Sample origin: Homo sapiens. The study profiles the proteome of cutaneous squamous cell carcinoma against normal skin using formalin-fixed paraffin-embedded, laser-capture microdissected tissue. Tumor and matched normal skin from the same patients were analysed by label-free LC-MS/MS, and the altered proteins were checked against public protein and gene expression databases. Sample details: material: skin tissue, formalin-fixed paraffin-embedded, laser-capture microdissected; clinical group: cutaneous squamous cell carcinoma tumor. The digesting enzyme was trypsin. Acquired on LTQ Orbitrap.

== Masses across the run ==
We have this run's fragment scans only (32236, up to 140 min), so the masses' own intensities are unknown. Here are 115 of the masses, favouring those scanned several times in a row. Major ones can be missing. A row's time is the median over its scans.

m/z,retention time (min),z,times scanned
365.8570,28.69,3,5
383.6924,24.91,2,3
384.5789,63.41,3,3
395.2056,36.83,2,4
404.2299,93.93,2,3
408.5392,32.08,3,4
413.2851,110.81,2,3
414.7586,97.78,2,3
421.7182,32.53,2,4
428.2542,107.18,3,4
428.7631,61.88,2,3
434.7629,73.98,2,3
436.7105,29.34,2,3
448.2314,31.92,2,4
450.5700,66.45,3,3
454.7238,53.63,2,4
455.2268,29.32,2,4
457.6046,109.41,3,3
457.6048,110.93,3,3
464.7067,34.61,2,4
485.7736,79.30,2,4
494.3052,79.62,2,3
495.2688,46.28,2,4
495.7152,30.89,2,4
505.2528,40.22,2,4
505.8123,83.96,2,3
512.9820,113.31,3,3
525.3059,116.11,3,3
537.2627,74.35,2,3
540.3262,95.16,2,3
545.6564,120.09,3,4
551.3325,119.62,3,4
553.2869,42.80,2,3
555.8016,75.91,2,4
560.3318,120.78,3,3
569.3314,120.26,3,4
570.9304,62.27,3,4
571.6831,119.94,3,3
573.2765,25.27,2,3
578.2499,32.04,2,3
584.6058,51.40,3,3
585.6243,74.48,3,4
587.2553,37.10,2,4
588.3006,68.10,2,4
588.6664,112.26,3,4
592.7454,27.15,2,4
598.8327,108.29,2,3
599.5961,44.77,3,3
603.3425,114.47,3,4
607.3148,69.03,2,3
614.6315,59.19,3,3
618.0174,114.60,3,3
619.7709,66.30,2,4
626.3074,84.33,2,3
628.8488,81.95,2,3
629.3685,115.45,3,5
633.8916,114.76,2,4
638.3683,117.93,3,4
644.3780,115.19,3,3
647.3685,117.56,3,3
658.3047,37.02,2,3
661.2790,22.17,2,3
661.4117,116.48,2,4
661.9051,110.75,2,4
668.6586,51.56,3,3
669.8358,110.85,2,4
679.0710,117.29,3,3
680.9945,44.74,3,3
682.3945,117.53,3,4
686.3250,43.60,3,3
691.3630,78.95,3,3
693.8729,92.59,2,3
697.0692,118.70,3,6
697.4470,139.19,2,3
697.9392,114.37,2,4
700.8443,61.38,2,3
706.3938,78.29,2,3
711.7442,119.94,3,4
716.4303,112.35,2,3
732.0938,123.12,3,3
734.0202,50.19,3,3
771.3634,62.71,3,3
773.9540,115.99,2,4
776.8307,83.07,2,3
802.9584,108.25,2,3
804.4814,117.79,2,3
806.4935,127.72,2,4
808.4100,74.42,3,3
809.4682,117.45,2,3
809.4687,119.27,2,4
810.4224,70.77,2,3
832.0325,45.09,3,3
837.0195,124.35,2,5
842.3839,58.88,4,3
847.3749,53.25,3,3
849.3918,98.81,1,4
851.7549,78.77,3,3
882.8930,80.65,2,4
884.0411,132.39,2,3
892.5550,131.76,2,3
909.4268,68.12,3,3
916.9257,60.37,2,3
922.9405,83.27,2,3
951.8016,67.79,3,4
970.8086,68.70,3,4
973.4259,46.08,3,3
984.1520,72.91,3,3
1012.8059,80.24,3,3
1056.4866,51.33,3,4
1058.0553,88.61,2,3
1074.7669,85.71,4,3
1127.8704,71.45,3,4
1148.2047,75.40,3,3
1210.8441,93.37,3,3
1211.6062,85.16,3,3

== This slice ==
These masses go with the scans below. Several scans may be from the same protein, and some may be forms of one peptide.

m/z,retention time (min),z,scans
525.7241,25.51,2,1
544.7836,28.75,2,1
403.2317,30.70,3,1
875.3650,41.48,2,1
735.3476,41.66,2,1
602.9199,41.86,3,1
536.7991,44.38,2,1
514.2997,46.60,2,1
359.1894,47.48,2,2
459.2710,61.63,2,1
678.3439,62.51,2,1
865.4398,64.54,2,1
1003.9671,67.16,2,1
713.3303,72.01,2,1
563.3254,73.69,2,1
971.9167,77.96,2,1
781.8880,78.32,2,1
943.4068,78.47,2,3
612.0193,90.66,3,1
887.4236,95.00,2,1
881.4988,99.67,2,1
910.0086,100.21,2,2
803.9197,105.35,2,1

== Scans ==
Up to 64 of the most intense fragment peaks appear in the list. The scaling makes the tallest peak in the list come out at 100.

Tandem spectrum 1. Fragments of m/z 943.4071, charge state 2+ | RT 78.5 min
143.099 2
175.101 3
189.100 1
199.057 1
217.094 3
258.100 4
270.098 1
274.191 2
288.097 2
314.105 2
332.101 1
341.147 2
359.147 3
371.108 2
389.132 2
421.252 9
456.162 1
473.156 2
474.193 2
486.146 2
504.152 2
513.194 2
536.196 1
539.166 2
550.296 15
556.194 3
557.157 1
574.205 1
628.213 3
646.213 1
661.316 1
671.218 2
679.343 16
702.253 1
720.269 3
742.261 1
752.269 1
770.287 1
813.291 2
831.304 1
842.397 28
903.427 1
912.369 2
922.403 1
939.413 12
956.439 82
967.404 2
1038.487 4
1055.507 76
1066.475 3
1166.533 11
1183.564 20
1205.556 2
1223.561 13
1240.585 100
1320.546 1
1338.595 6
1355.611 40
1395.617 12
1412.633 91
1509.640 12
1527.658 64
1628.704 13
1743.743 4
Ion assignments: 421.252 -> y3 +FVR, 550.296 -> y4 +E, 842.397 -> y6 +YE, 956.439 -> y7 +N, 1055.507 -> y8 +V, 1183.564 -> y9 +Q, 1240.585 -> y10 +G, 1355.611 -> y11 +D, 1412.633 -> y12 +G, 1527.658 -> y13 +D, 1628.704 -> y14 +T, 1743.743 -> y15 +D, 831.304 -> b9, 939.413 -> y7-17, 1038.487 -> y8-17, 1166.533 -> y9-17, 1223.561 -> y10-17, 1338.595 -> y11-17, 1395.617 -> y12-17, 1509.640 -> y13-18, 513.194 -> b6-18, 628.213 -> b7-18, 813.291 -> b9-18, 912.369 -> b10-18, 536.196 -> int NYEE
Sequence: AADTDGDGQVNYEEFVR (confident)
Source protein: Calmodulin-like protein 3 (CALML3, P27482)

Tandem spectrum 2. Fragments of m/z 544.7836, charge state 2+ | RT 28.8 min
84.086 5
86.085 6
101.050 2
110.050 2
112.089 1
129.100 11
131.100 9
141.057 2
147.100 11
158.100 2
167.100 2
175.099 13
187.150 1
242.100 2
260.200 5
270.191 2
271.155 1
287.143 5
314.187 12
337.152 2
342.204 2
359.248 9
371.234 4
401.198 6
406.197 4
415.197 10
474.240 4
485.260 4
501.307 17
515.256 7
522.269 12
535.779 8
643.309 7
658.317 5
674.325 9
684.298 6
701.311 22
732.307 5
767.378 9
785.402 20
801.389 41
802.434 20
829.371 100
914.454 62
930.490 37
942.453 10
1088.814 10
Ion assignments: 802.434 -> y6, 930.490 -> y7 +Q, 701.311 -> b5, 829.371 -> b6 +Q, 942.453 -> b7 +I, 129.100 -> y1-18, 785.402 -> y6-17, 914.454 -> a7, 535.779 -> p-18^2+
Sequence: [Carbamidomethyl]-TQEREQIK (fairly confident)
Source protein: Keratin, type II cytoskeletal 79 (KRT79, Q5XKE5) (or a close relative)

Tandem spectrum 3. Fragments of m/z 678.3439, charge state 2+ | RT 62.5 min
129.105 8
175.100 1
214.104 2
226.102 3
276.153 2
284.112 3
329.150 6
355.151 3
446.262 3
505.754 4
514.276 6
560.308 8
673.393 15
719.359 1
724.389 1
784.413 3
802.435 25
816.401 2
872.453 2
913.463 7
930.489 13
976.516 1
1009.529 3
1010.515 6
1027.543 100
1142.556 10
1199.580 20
Ion assignments: 446.262 -> y4, 560.308 -> y5 +N, 673.393 -> y6 +L, 802.435 -> y7 +E, 930.489 -> y8 +Q, 1027.543 -> y9 +P, 514.276 -> y9^2+, 1142.556 -> y10 +D, 1199.580 -> y11 +G, 784.413 -> y7-18, 913.463 -> y8-17, 1009.529 -> y9-18, 1010.515 -> y9-17
Sequence: [Carbamidomethyl]-VGDPQELNGITR (leaning)
Source protein: Fatty acid synthase (FASN, P49327), if the peptide is right

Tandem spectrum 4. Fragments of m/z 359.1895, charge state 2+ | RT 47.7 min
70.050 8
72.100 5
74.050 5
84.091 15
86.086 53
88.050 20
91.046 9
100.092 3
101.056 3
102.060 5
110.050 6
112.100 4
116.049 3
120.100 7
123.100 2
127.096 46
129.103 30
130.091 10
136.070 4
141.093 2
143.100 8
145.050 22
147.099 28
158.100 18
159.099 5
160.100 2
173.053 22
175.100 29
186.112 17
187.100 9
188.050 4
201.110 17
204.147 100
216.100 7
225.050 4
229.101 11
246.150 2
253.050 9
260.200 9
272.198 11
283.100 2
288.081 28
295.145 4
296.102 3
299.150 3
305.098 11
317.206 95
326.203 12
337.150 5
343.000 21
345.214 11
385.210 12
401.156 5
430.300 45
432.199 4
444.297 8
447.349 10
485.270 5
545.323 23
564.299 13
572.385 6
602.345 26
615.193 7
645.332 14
Ion assignments: 430.300 -> y4, 545.323 -> y5 +D, 602.345 -> y6 +G, 173.053 -> b2 +DG, 288.081 -> b3 +D, 401.156 -> b4 +I, 129.103 -> y1-18
Sequence: DGDILGK (tentative); alternatively DGDGIIK (doubtful)
The evidence is split between these peptides.

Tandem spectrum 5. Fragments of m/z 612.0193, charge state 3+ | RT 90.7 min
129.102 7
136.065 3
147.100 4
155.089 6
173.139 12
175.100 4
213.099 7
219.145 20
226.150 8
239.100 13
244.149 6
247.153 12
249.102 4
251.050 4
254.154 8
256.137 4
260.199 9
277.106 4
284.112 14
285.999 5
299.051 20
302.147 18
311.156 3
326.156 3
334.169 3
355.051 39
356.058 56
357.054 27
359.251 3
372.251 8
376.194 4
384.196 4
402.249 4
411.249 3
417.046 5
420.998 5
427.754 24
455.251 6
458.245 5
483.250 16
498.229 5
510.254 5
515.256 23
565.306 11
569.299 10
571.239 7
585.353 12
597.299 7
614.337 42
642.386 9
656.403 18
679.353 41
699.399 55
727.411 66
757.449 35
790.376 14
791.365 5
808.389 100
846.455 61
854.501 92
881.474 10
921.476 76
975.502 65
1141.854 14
Ion assignments: 656.403 -> y7, 757.449 -> y8 +T, 854.501 -> y9 +P, 427.754 -> y9^2+, 302.147 -> b2 +[Carbamidomethyl]-FP, 515.256 -> b5 +GVG, 727.411 -> b7 +VL, 881.474 -> b9 +PG, 129.102 -> y1-18, 483.250 -> int PTGAGV
Sequence: [Carbamidomethyl]-FPGVGVLPGVPTGAGVKPK (tentative)
Source protein: Elastin (ELN, P15502), if the peptide is right

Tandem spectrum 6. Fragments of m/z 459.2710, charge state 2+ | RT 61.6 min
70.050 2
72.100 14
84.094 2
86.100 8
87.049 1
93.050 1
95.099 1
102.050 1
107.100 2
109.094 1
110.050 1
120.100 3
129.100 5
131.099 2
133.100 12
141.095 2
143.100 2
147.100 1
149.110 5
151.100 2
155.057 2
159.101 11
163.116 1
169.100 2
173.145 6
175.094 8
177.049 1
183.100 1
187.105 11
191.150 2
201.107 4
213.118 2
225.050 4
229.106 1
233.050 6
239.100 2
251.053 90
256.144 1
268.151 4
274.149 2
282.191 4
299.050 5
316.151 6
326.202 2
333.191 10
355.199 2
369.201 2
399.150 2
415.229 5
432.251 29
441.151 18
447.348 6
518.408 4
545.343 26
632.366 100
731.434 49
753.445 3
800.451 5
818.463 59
Ion assignments: 333.191 -> y3 +GTR, 432.251 -> y4 +V, 545.343 -> y5 +I, 632.366 -> y6 +S, 731.434 -> y7 +V, 818.463 -> y8 +S, 187.105 -> b2 +VS, 415.229 -> y4-17, 800.451 -> y8-18, 355.199 -> b4-18
Sequence: VSVSIVGTR (confident)
Source protein: Polyunsaturated fatty acid lipoxygenase ALOX15B (ALOX15B, O15296)

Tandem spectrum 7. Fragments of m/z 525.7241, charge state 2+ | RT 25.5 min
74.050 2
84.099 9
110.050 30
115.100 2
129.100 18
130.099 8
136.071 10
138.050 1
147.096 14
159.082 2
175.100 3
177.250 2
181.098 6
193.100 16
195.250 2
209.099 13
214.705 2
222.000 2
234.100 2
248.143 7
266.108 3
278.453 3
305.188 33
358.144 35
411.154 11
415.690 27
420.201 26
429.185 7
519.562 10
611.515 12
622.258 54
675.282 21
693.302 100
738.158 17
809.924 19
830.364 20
Ion assignments: 420.201 -> y4, 622.258 -> y6 +SD, 693.302 -> y7 +A, 830.364 -> y8 +H, 415.690 -> y8^2+, 358.144 -> b3 +GYH, 429.185 -> b4 +A, 129.100 -> y1-18, 675.282 -> y7-18, 193.100 -> a2
Sequence: GYHASDDGTK (fairly confident)
Source protein: Fibulin-2 (FBLN2, P98095)

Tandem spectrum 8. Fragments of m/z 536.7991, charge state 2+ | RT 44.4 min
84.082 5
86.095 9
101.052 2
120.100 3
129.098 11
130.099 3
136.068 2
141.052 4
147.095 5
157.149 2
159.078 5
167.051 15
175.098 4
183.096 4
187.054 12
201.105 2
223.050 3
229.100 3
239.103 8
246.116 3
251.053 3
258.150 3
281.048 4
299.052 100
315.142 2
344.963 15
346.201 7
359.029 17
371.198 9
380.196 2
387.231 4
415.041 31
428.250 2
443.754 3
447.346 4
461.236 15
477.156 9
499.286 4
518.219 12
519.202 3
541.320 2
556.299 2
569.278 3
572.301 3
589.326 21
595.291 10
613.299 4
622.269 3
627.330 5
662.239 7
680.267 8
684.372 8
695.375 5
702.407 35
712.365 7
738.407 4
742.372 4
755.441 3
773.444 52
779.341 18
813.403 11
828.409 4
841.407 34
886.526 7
Ion assignments: 346.201 -> y3 +AQK, 461.236 -> y4 +D, 589.326 -> y5 +K, 702.407 -> y6 +L, 773.444 -> y7 +A, 387.231 -> y7^2+, 886.526 -> y8 +L, 572.301 -> y5-17, 755.441 -> y7-18, 499.286 -> y9-18^2+, 159.078 -> a2, 428.250 -> int ALKD, 84.082 -> imm(K-17), 86.095 -> imm(L/I)
Sequence: GELALKDAQK (confident)
Source protein: Keratin, type II cytoskeletal 79 (KRT79, Q5XKE5) (or a close relative)

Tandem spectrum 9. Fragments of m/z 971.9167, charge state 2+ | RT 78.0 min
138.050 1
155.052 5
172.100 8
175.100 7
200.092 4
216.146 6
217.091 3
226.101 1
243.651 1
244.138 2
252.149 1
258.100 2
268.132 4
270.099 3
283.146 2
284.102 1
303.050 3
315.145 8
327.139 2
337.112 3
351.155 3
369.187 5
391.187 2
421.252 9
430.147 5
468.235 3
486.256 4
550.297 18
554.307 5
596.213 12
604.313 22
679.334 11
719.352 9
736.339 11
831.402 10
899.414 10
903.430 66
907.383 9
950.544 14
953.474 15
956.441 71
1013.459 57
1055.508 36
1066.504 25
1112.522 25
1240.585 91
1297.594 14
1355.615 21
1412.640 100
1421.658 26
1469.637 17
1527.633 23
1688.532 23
Compared with scan 1, this peptide measures about 57.02 Da heavier. Recurring here: scan 1's y3, y4, y7, y8, y10, y11 and y12.
Ion assignments: 421.252 -> y3 +FVR, 550.297 -> y4 +E, 679.334 -> y5 +E, 956.441 -> y7 +NY, 1055.508 -> y8 +V, 1240.585 -> y10 +GQ, 1355.615 -> y11 +D, 1412.640 -> y12 +G
Sequence: [Carbamidomethyl]-AADTDGDGQVNYEEFVR (tentative); alternatively AAD[Carbamidomethyl]TDGDGQVNYEEFVR (doubtful); alternatively AADTD[Carbamidomethyl]GDGQVNYEEFVR (doubtful)
These differ only in where the modification sits.
Source protein: Calmodulin-like protein 3 (CALML3, P27482), if the peptide is right

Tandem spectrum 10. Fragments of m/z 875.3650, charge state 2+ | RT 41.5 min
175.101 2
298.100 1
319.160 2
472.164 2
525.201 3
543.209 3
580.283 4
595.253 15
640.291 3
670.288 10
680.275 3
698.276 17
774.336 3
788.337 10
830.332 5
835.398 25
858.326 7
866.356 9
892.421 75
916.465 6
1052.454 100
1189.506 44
Ion assignments: 580.283 -> y6, 835.398 -> y9 +PGT, 892.421 -> y10 +G, 1052.454 -> y11 +C[Carbamidomethyl], 1189.506 -> y12 +H, 595.253 -> y12^2+, 788.337 -> y18^2+, 698.276 -> b9, 858.326 -> b10 +C[Carbamidomethyl], 543.209 -> b8-18, 680.275 -> b9-18, 670.288 -> a9, 866.356 -> p-18^2+
Sequence: SSGSGGGAHC[Carbamidomethyl]GPGTGGFGSR (fairly confident)
Source protein: Keratin, type II cytoskeletal 79 (KRT79, Q5XKE5) (or a close relative)

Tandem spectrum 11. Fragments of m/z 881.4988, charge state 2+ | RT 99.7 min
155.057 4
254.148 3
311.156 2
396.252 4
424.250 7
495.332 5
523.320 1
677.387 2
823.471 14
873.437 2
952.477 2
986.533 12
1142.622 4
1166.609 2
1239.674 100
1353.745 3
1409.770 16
Ion assignments: 823.471 -> y9, 986.533 -> y10 +Y, 1142.622 -> y12 +GV, 1239.674 -> y13 +P, 1409.770 -> y15 +GL, 254.148 -> b3 +VPG, 523.320 -> b6 +VGL, 677.387 -> b8 +PG, 424.250 -> int PGVGL
Sequence: VPGVGLPGVYPGGVLPGAR (fairly confident)
Source protein: Elastin (ELN, P15502)

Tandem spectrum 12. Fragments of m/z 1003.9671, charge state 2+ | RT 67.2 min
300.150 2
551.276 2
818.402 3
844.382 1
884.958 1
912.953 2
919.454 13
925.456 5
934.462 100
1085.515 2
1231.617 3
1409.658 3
Ion assignments: -
Sequence: not identified

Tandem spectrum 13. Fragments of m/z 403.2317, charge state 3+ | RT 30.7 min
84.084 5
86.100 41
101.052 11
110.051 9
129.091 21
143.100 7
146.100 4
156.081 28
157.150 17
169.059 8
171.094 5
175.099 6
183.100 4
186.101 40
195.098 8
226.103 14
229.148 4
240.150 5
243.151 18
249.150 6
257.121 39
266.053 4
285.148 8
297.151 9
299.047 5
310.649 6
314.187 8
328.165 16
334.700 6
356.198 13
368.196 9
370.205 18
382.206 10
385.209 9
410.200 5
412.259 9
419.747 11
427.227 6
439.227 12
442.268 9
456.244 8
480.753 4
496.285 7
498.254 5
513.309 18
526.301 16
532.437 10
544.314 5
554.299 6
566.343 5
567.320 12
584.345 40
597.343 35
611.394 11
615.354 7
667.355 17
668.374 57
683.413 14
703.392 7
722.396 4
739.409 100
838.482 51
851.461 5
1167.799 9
Ion assignments: 412.259 -> y3 +KKH, 526.301 -> y4 +N, 597.343 -> y5 +A, 668.374 -> y6 +A, 334.700 -> y6^2+, 739.409 -> y7 +A, 838.482 -> y8 +V, 419.747 -> y8^2+, 370.205 -> b4, 722.396 -> y7-17, 257.121 -> int AGQ
Sequence: IAGQVAAANKKH (confident)
Source protein: Small ribosomal subunit protein eS19 (RPS19, P39019)

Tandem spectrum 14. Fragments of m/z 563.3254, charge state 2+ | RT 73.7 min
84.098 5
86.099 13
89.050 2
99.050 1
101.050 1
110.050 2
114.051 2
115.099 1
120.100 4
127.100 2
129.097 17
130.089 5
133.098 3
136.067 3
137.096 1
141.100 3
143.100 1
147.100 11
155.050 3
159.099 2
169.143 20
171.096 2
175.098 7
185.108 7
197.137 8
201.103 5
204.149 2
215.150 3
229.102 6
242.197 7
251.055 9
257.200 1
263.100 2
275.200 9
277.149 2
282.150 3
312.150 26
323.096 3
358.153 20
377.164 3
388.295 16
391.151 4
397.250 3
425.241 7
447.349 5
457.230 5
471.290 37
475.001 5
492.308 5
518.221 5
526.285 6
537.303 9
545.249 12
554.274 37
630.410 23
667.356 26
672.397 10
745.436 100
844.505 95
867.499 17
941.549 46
Ion assignments: 275.200 -> y2 +KK, 388.295 -> y3 +L, 630.410 -> y5 +LE, 745.436 -> y6 +D, 844.505 -> y7 +V, 941.549 -> y8 +P, 471.290 -> y8^2+, 282.150 -> b3 +[Acetyl]-AAP, 130.089 -> y1-17, 312.150 -> int PVD, 554.274 -> int PVDLE, 667.356 -> int PVDLEL, 86.099 -> imm(L/I)
Sequence: [Acetyl]-AAPVDLELKK (confident)
Source protein: Prefoldin subunit 1 (PFDN1, O60925)

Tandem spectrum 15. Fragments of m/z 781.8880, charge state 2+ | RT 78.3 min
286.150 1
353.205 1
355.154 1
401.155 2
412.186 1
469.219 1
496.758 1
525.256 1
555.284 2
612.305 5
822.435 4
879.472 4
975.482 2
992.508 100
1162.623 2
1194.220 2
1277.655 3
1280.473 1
Ion assignments: -
Sequence: not identified

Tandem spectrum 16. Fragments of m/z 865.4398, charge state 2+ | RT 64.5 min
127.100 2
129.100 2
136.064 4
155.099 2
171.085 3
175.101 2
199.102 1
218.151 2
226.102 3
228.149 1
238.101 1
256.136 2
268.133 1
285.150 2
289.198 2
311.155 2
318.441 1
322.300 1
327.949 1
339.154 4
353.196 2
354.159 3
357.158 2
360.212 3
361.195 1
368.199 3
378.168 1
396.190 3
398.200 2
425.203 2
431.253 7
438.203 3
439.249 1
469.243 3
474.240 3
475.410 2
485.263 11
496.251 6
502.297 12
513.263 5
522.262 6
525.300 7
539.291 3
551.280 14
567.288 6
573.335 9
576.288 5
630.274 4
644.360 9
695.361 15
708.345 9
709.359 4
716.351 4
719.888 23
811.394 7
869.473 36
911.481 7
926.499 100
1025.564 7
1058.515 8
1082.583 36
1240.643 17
Ion assignments: 218.151 -> y2 +AK, 431.253 -> y5 +AAA, 502.297 -> y6 +A, 573.335 -> y7 +A, 644.360 -> y8 +A, 869.473 -> y10 +PQ, 926.499 -> y11 +G, 1025.564 -> y12 +V, 1082.583 -> y13 +G, 1240.643 -> y15 +GT, 719.888 -> y17^2+ +PT, 129.100 -> y1-18, 485.263 -> y6-17, 630.274 -> b7-18, 513.263 -> int PTGTGV
Sequence: AGYPTGTGVGPQAAAAAAAK (confident)
Source protein: Elastin (ELN, P15502)

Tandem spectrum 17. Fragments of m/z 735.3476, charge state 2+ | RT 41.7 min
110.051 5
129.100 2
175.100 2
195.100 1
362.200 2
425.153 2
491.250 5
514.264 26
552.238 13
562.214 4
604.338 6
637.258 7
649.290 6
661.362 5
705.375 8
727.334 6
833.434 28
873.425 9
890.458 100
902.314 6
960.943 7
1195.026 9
Ion assignments: 491.250 -> y4, 604.338 -> y5 +I, 705.375 -> y6 +T, 833.434 -> y7 +Q, 890.458 -> y8 +G, 514.264 -> y9^2+ +H, 637.258 -> b6, 873.425 -> y8-17, 425.153 -> b4-18, 562.214 -> b5-18
Sequence: [Gln->pyro-Glu]-QETTHGQTINTTR (confident)
Source protein: Filaggrin-2 (FLG2, Q5D862)

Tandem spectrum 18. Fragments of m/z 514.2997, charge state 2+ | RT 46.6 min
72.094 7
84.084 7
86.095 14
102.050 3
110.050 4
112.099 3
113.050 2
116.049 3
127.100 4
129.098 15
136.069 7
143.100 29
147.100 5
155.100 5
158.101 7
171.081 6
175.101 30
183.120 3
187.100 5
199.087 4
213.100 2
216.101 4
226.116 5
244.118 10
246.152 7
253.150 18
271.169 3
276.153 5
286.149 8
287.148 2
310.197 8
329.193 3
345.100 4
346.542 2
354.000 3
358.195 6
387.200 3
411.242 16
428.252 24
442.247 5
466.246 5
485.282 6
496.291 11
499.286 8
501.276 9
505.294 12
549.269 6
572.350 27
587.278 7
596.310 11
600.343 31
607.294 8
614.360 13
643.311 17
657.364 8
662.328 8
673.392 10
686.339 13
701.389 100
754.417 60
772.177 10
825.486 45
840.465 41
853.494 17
Ion assignments: 614.360 -> y6, 701.389 -> y7 +S, 501.276 -> b4, 600.343 -> b5 +V, 754.417 -> b7 +PG, 840.465 -> y8-17, 572.350 -> a5, 505.294 -> p-18^2+, 86.095 -> imm(L/I)
Sequence: [Carbamidomethyl]-LRSSVPGVR (leaning)
Source protein: Vimentin (VIM, P08670), if the peptide is right

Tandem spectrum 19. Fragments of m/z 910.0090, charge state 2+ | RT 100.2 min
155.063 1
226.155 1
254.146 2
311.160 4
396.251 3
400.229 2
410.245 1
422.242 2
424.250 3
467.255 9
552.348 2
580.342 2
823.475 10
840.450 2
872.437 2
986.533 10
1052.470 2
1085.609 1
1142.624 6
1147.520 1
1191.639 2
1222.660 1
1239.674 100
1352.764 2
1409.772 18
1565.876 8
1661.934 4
Relative to scan 11, the neutral mass is about 57.02 Da heavier. Shared peaks include scan 11's y9, y10, y12, y13 and y15. Moved by the same mass: scan 11's b6 to 580.342.
Ion assignments: 400.229 -> y4, 823.475 -> y9, 986.533 -> y10 +Y, 1085.609 -> y11 +V, 1142.624 -> y12 +G, 1239.674 -> y13 +P, 1352.764 -> y14 +L, 1409.772 -> y15 +G, 1565.876 -> y17 +GV, 254.146 -> b2 +[Carbamidomethyl]-VP, 410.245 -> b4 +GV, 467.255 -> b5 +G, 580.342 -> b6 +L, 1222.660 -> y13-17, 226.155 -> a2, 552.348 -> a6, 424.250 -> int PGVGL
Sequence: [Carbamidomethyl]-VPGVGLPGVYPGGVLPGAR (leaning)
Source protein: Elastin (ELN, P15502), if the peptide is right

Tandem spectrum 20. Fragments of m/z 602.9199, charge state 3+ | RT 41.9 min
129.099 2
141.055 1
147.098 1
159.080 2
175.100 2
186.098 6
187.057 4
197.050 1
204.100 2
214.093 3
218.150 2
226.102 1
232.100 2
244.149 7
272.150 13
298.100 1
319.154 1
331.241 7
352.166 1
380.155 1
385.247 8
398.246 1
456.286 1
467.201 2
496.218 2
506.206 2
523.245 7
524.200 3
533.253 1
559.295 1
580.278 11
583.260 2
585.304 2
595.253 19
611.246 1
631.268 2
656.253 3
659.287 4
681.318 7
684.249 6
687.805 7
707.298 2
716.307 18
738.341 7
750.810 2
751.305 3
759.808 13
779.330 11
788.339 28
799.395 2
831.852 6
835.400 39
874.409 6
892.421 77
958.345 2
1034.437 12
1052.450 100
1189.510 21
Ion assignments: -
Sequence: not identified

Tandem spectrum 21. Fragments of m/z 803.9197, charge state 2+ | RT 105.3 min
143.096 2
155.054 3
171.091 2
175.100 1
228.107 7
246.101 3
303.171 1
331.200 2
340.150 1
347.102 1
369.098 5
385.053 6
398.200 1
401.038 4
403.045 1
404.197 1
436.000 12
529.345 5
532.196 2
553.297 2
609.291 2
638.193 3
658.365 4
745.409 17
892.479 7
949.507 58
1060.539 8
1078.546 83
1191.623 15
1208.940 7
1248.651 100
Ion assignments: 303.171 -> y2 +QR, 529.345 -> y4 +LI, 745.409 -> y6 +SE, 892.479 -> y7 +F, 949.507 -> y8 +G, 1078.546 -> y9 +E, 1191.623 -> y10 +I, 1248.651 -> y11 +G, 1060.539 -> y9-18, 398.200 -> b5-18
Sequence: STGIGIEGFSELIQR (confident)
Source protein: Polyunsaturated fatty acid lipoxygenase ALOX15B (ALOX15B, O15296)

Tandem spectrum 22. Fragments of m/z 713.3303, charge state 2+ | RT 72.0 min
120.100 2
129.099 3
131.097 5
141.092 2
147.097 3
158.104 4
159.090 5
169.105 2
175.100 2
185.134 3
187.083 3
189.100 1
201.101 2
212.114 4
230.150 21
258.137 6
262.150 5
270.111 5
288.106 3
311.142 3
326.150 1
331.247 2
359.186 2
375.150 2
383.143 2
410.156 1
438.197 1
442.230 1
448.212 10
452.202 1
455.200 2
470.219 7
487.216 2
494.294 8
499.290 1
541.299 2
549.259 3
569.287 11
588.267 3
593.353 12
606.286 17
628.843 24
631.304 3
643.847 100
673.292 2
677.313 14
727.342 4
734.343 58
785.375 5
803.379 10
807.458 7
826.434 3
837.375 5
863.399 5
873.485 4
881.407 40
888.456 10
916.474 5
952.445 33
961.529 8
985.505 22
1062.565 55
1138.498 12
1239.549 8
Ion assignments: 448.212 -> y3 +WDK, 549.259 -> y4 +T, 606.286 -> y5 +G, 677.313 -> y6 +A, 734.343 -> y7 +G, 881.407 -> y8 +F, 952.445 -> y9 +A, 1138.498 -> y11 +GE, 1239.549 -> y12 +T, 129.099 -> y1-18, 588.267 -> y5-18, 863.399 -> y8-18, 159.090 -> imm(W)
Sequence: VSTGEAFGAGTWDK (confident)
Source protein: Polyunsaturated fatty acid lipoxygenase ALOX15B (ALOX15B, O15296)

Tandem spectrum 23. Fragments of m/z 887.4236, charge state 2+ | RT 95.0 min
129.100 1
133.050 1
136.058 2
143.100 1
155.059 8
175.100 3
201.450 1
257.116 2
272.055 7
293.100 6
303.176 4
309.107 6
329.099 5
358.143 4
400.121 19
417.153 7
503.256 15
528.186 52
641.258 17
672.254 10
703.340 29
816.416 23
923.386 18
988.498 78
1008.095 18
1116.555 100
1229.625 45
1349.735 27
Ion assignments: 303.176 -> y2 +QR, 503.256 -> y4 +AE, 703.340 -> y6 +AE, 816.416 -> y7 +I, 988.498 -> y9 +TA, 1116.555 -> y10 +Q, 1229.625 -> y11 +L, 417.153 -> b3 +QC[Carbamidomethyl]Q, 400.121 -> b3-17, 528.186 -> b4-17, 641.258 -> b5-17
Sequence: QC[Carbamidomethyl]QQLQTAIAEAEQR (confident)
Source protein: Keratin, type II cytoskeletal 79 (KRT79, Q5XKE5) (or a close relative)

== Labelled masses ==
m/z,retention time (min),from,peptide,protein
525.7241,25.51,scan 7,GYHASDDGTK,FBLN2
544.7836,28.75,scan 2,[Carbamidomethyl]-TQEREQIK,KRT79 (or a close relative)
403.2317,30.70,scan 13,IAGQVAAANKKH,RPS19
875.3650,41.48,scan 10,SSGSGGGAHC[Carbamidomethyl]GPGTGGFGSR,KRT79 (or a close relative)
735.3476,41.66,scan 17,[Gln->pyro-Glu]-QETTHGQTINTTR,FLG2
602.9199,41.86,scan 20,unknown,-
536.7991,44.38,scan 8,GELALKDAQK,KRT79 (or a close relative)
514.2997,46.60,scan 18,[Carbamidomethyl]-LRSSVPGVR (uncertain),"VIM, if the peptide is right"
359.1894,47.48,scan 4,DGDILGK (only a guess),-
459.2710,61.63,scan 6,VSVSIVGTR,ALOX15B
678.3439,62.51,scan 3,[Carbamidomethyl]-VGDPQELNGITR (uncertain),"FASN, if the peptide is right"
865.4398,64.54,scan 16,AGYPTGTGVGPQAAAAAAAK,ELN
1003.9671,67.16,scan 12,unknown,-
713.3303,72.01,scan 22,VSTGEAFGAGTWDK,ALOX15B
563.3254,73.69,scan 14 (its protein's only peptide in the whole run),[Acetyl]-AAPVDLELKK,PFDN1 (rests on one peptide)
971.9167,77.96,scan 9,[Carbamidomethyl]-AADTDGDGQVNYEEFVR (uncertain),"CALML3, if the peptide is right"
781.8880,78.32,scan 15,unknown,-
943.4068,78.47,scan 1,AADTDGDGQVNYEEFVR,CALML3
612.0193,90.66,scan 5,[Carbamidomethyl]-FPGVGVLPGVPTGAGVKPK (uncertain),"ELN, if the peptide is right"
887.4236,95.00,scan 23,QC[Carbamidomethyl]QQLQTAIAEAEQR,KRT79 (or a close relative)
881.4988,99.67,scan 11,VPGVGLPGVYPGGVLPGAR,ELN
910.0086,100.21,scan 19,[Carbamidomethyl]-VPGVGLPGVYPGGVLPGAR (uncertain),"ELN, if the peptide is right"
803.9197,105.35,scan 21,STGIGIEGFSELIQR,ALOX15B

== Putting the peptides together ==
- Scans 2, 8, 10 and 23: 4 peptides of Keratin, type II cytoskeletal 79 (KRT79, Q5XKE5). These scans cover residues 41-60, 140-147 and 382-406 of its 535 residues.
- Scans 6, 21 and 22: 3 peptides of Polyunsaturated fatty acid lipoxygenase ALOX15B (ALOX15B, O15296). These scans cover residues 8-30 and 430-444 of its 676 residues.
- Scans 11 and 16: 2 peptides of Elastin (ELN, P15502). These scans cover residues 141-159 and 242-261 of its 786 residues. Scans 5 and 19 may belong here too.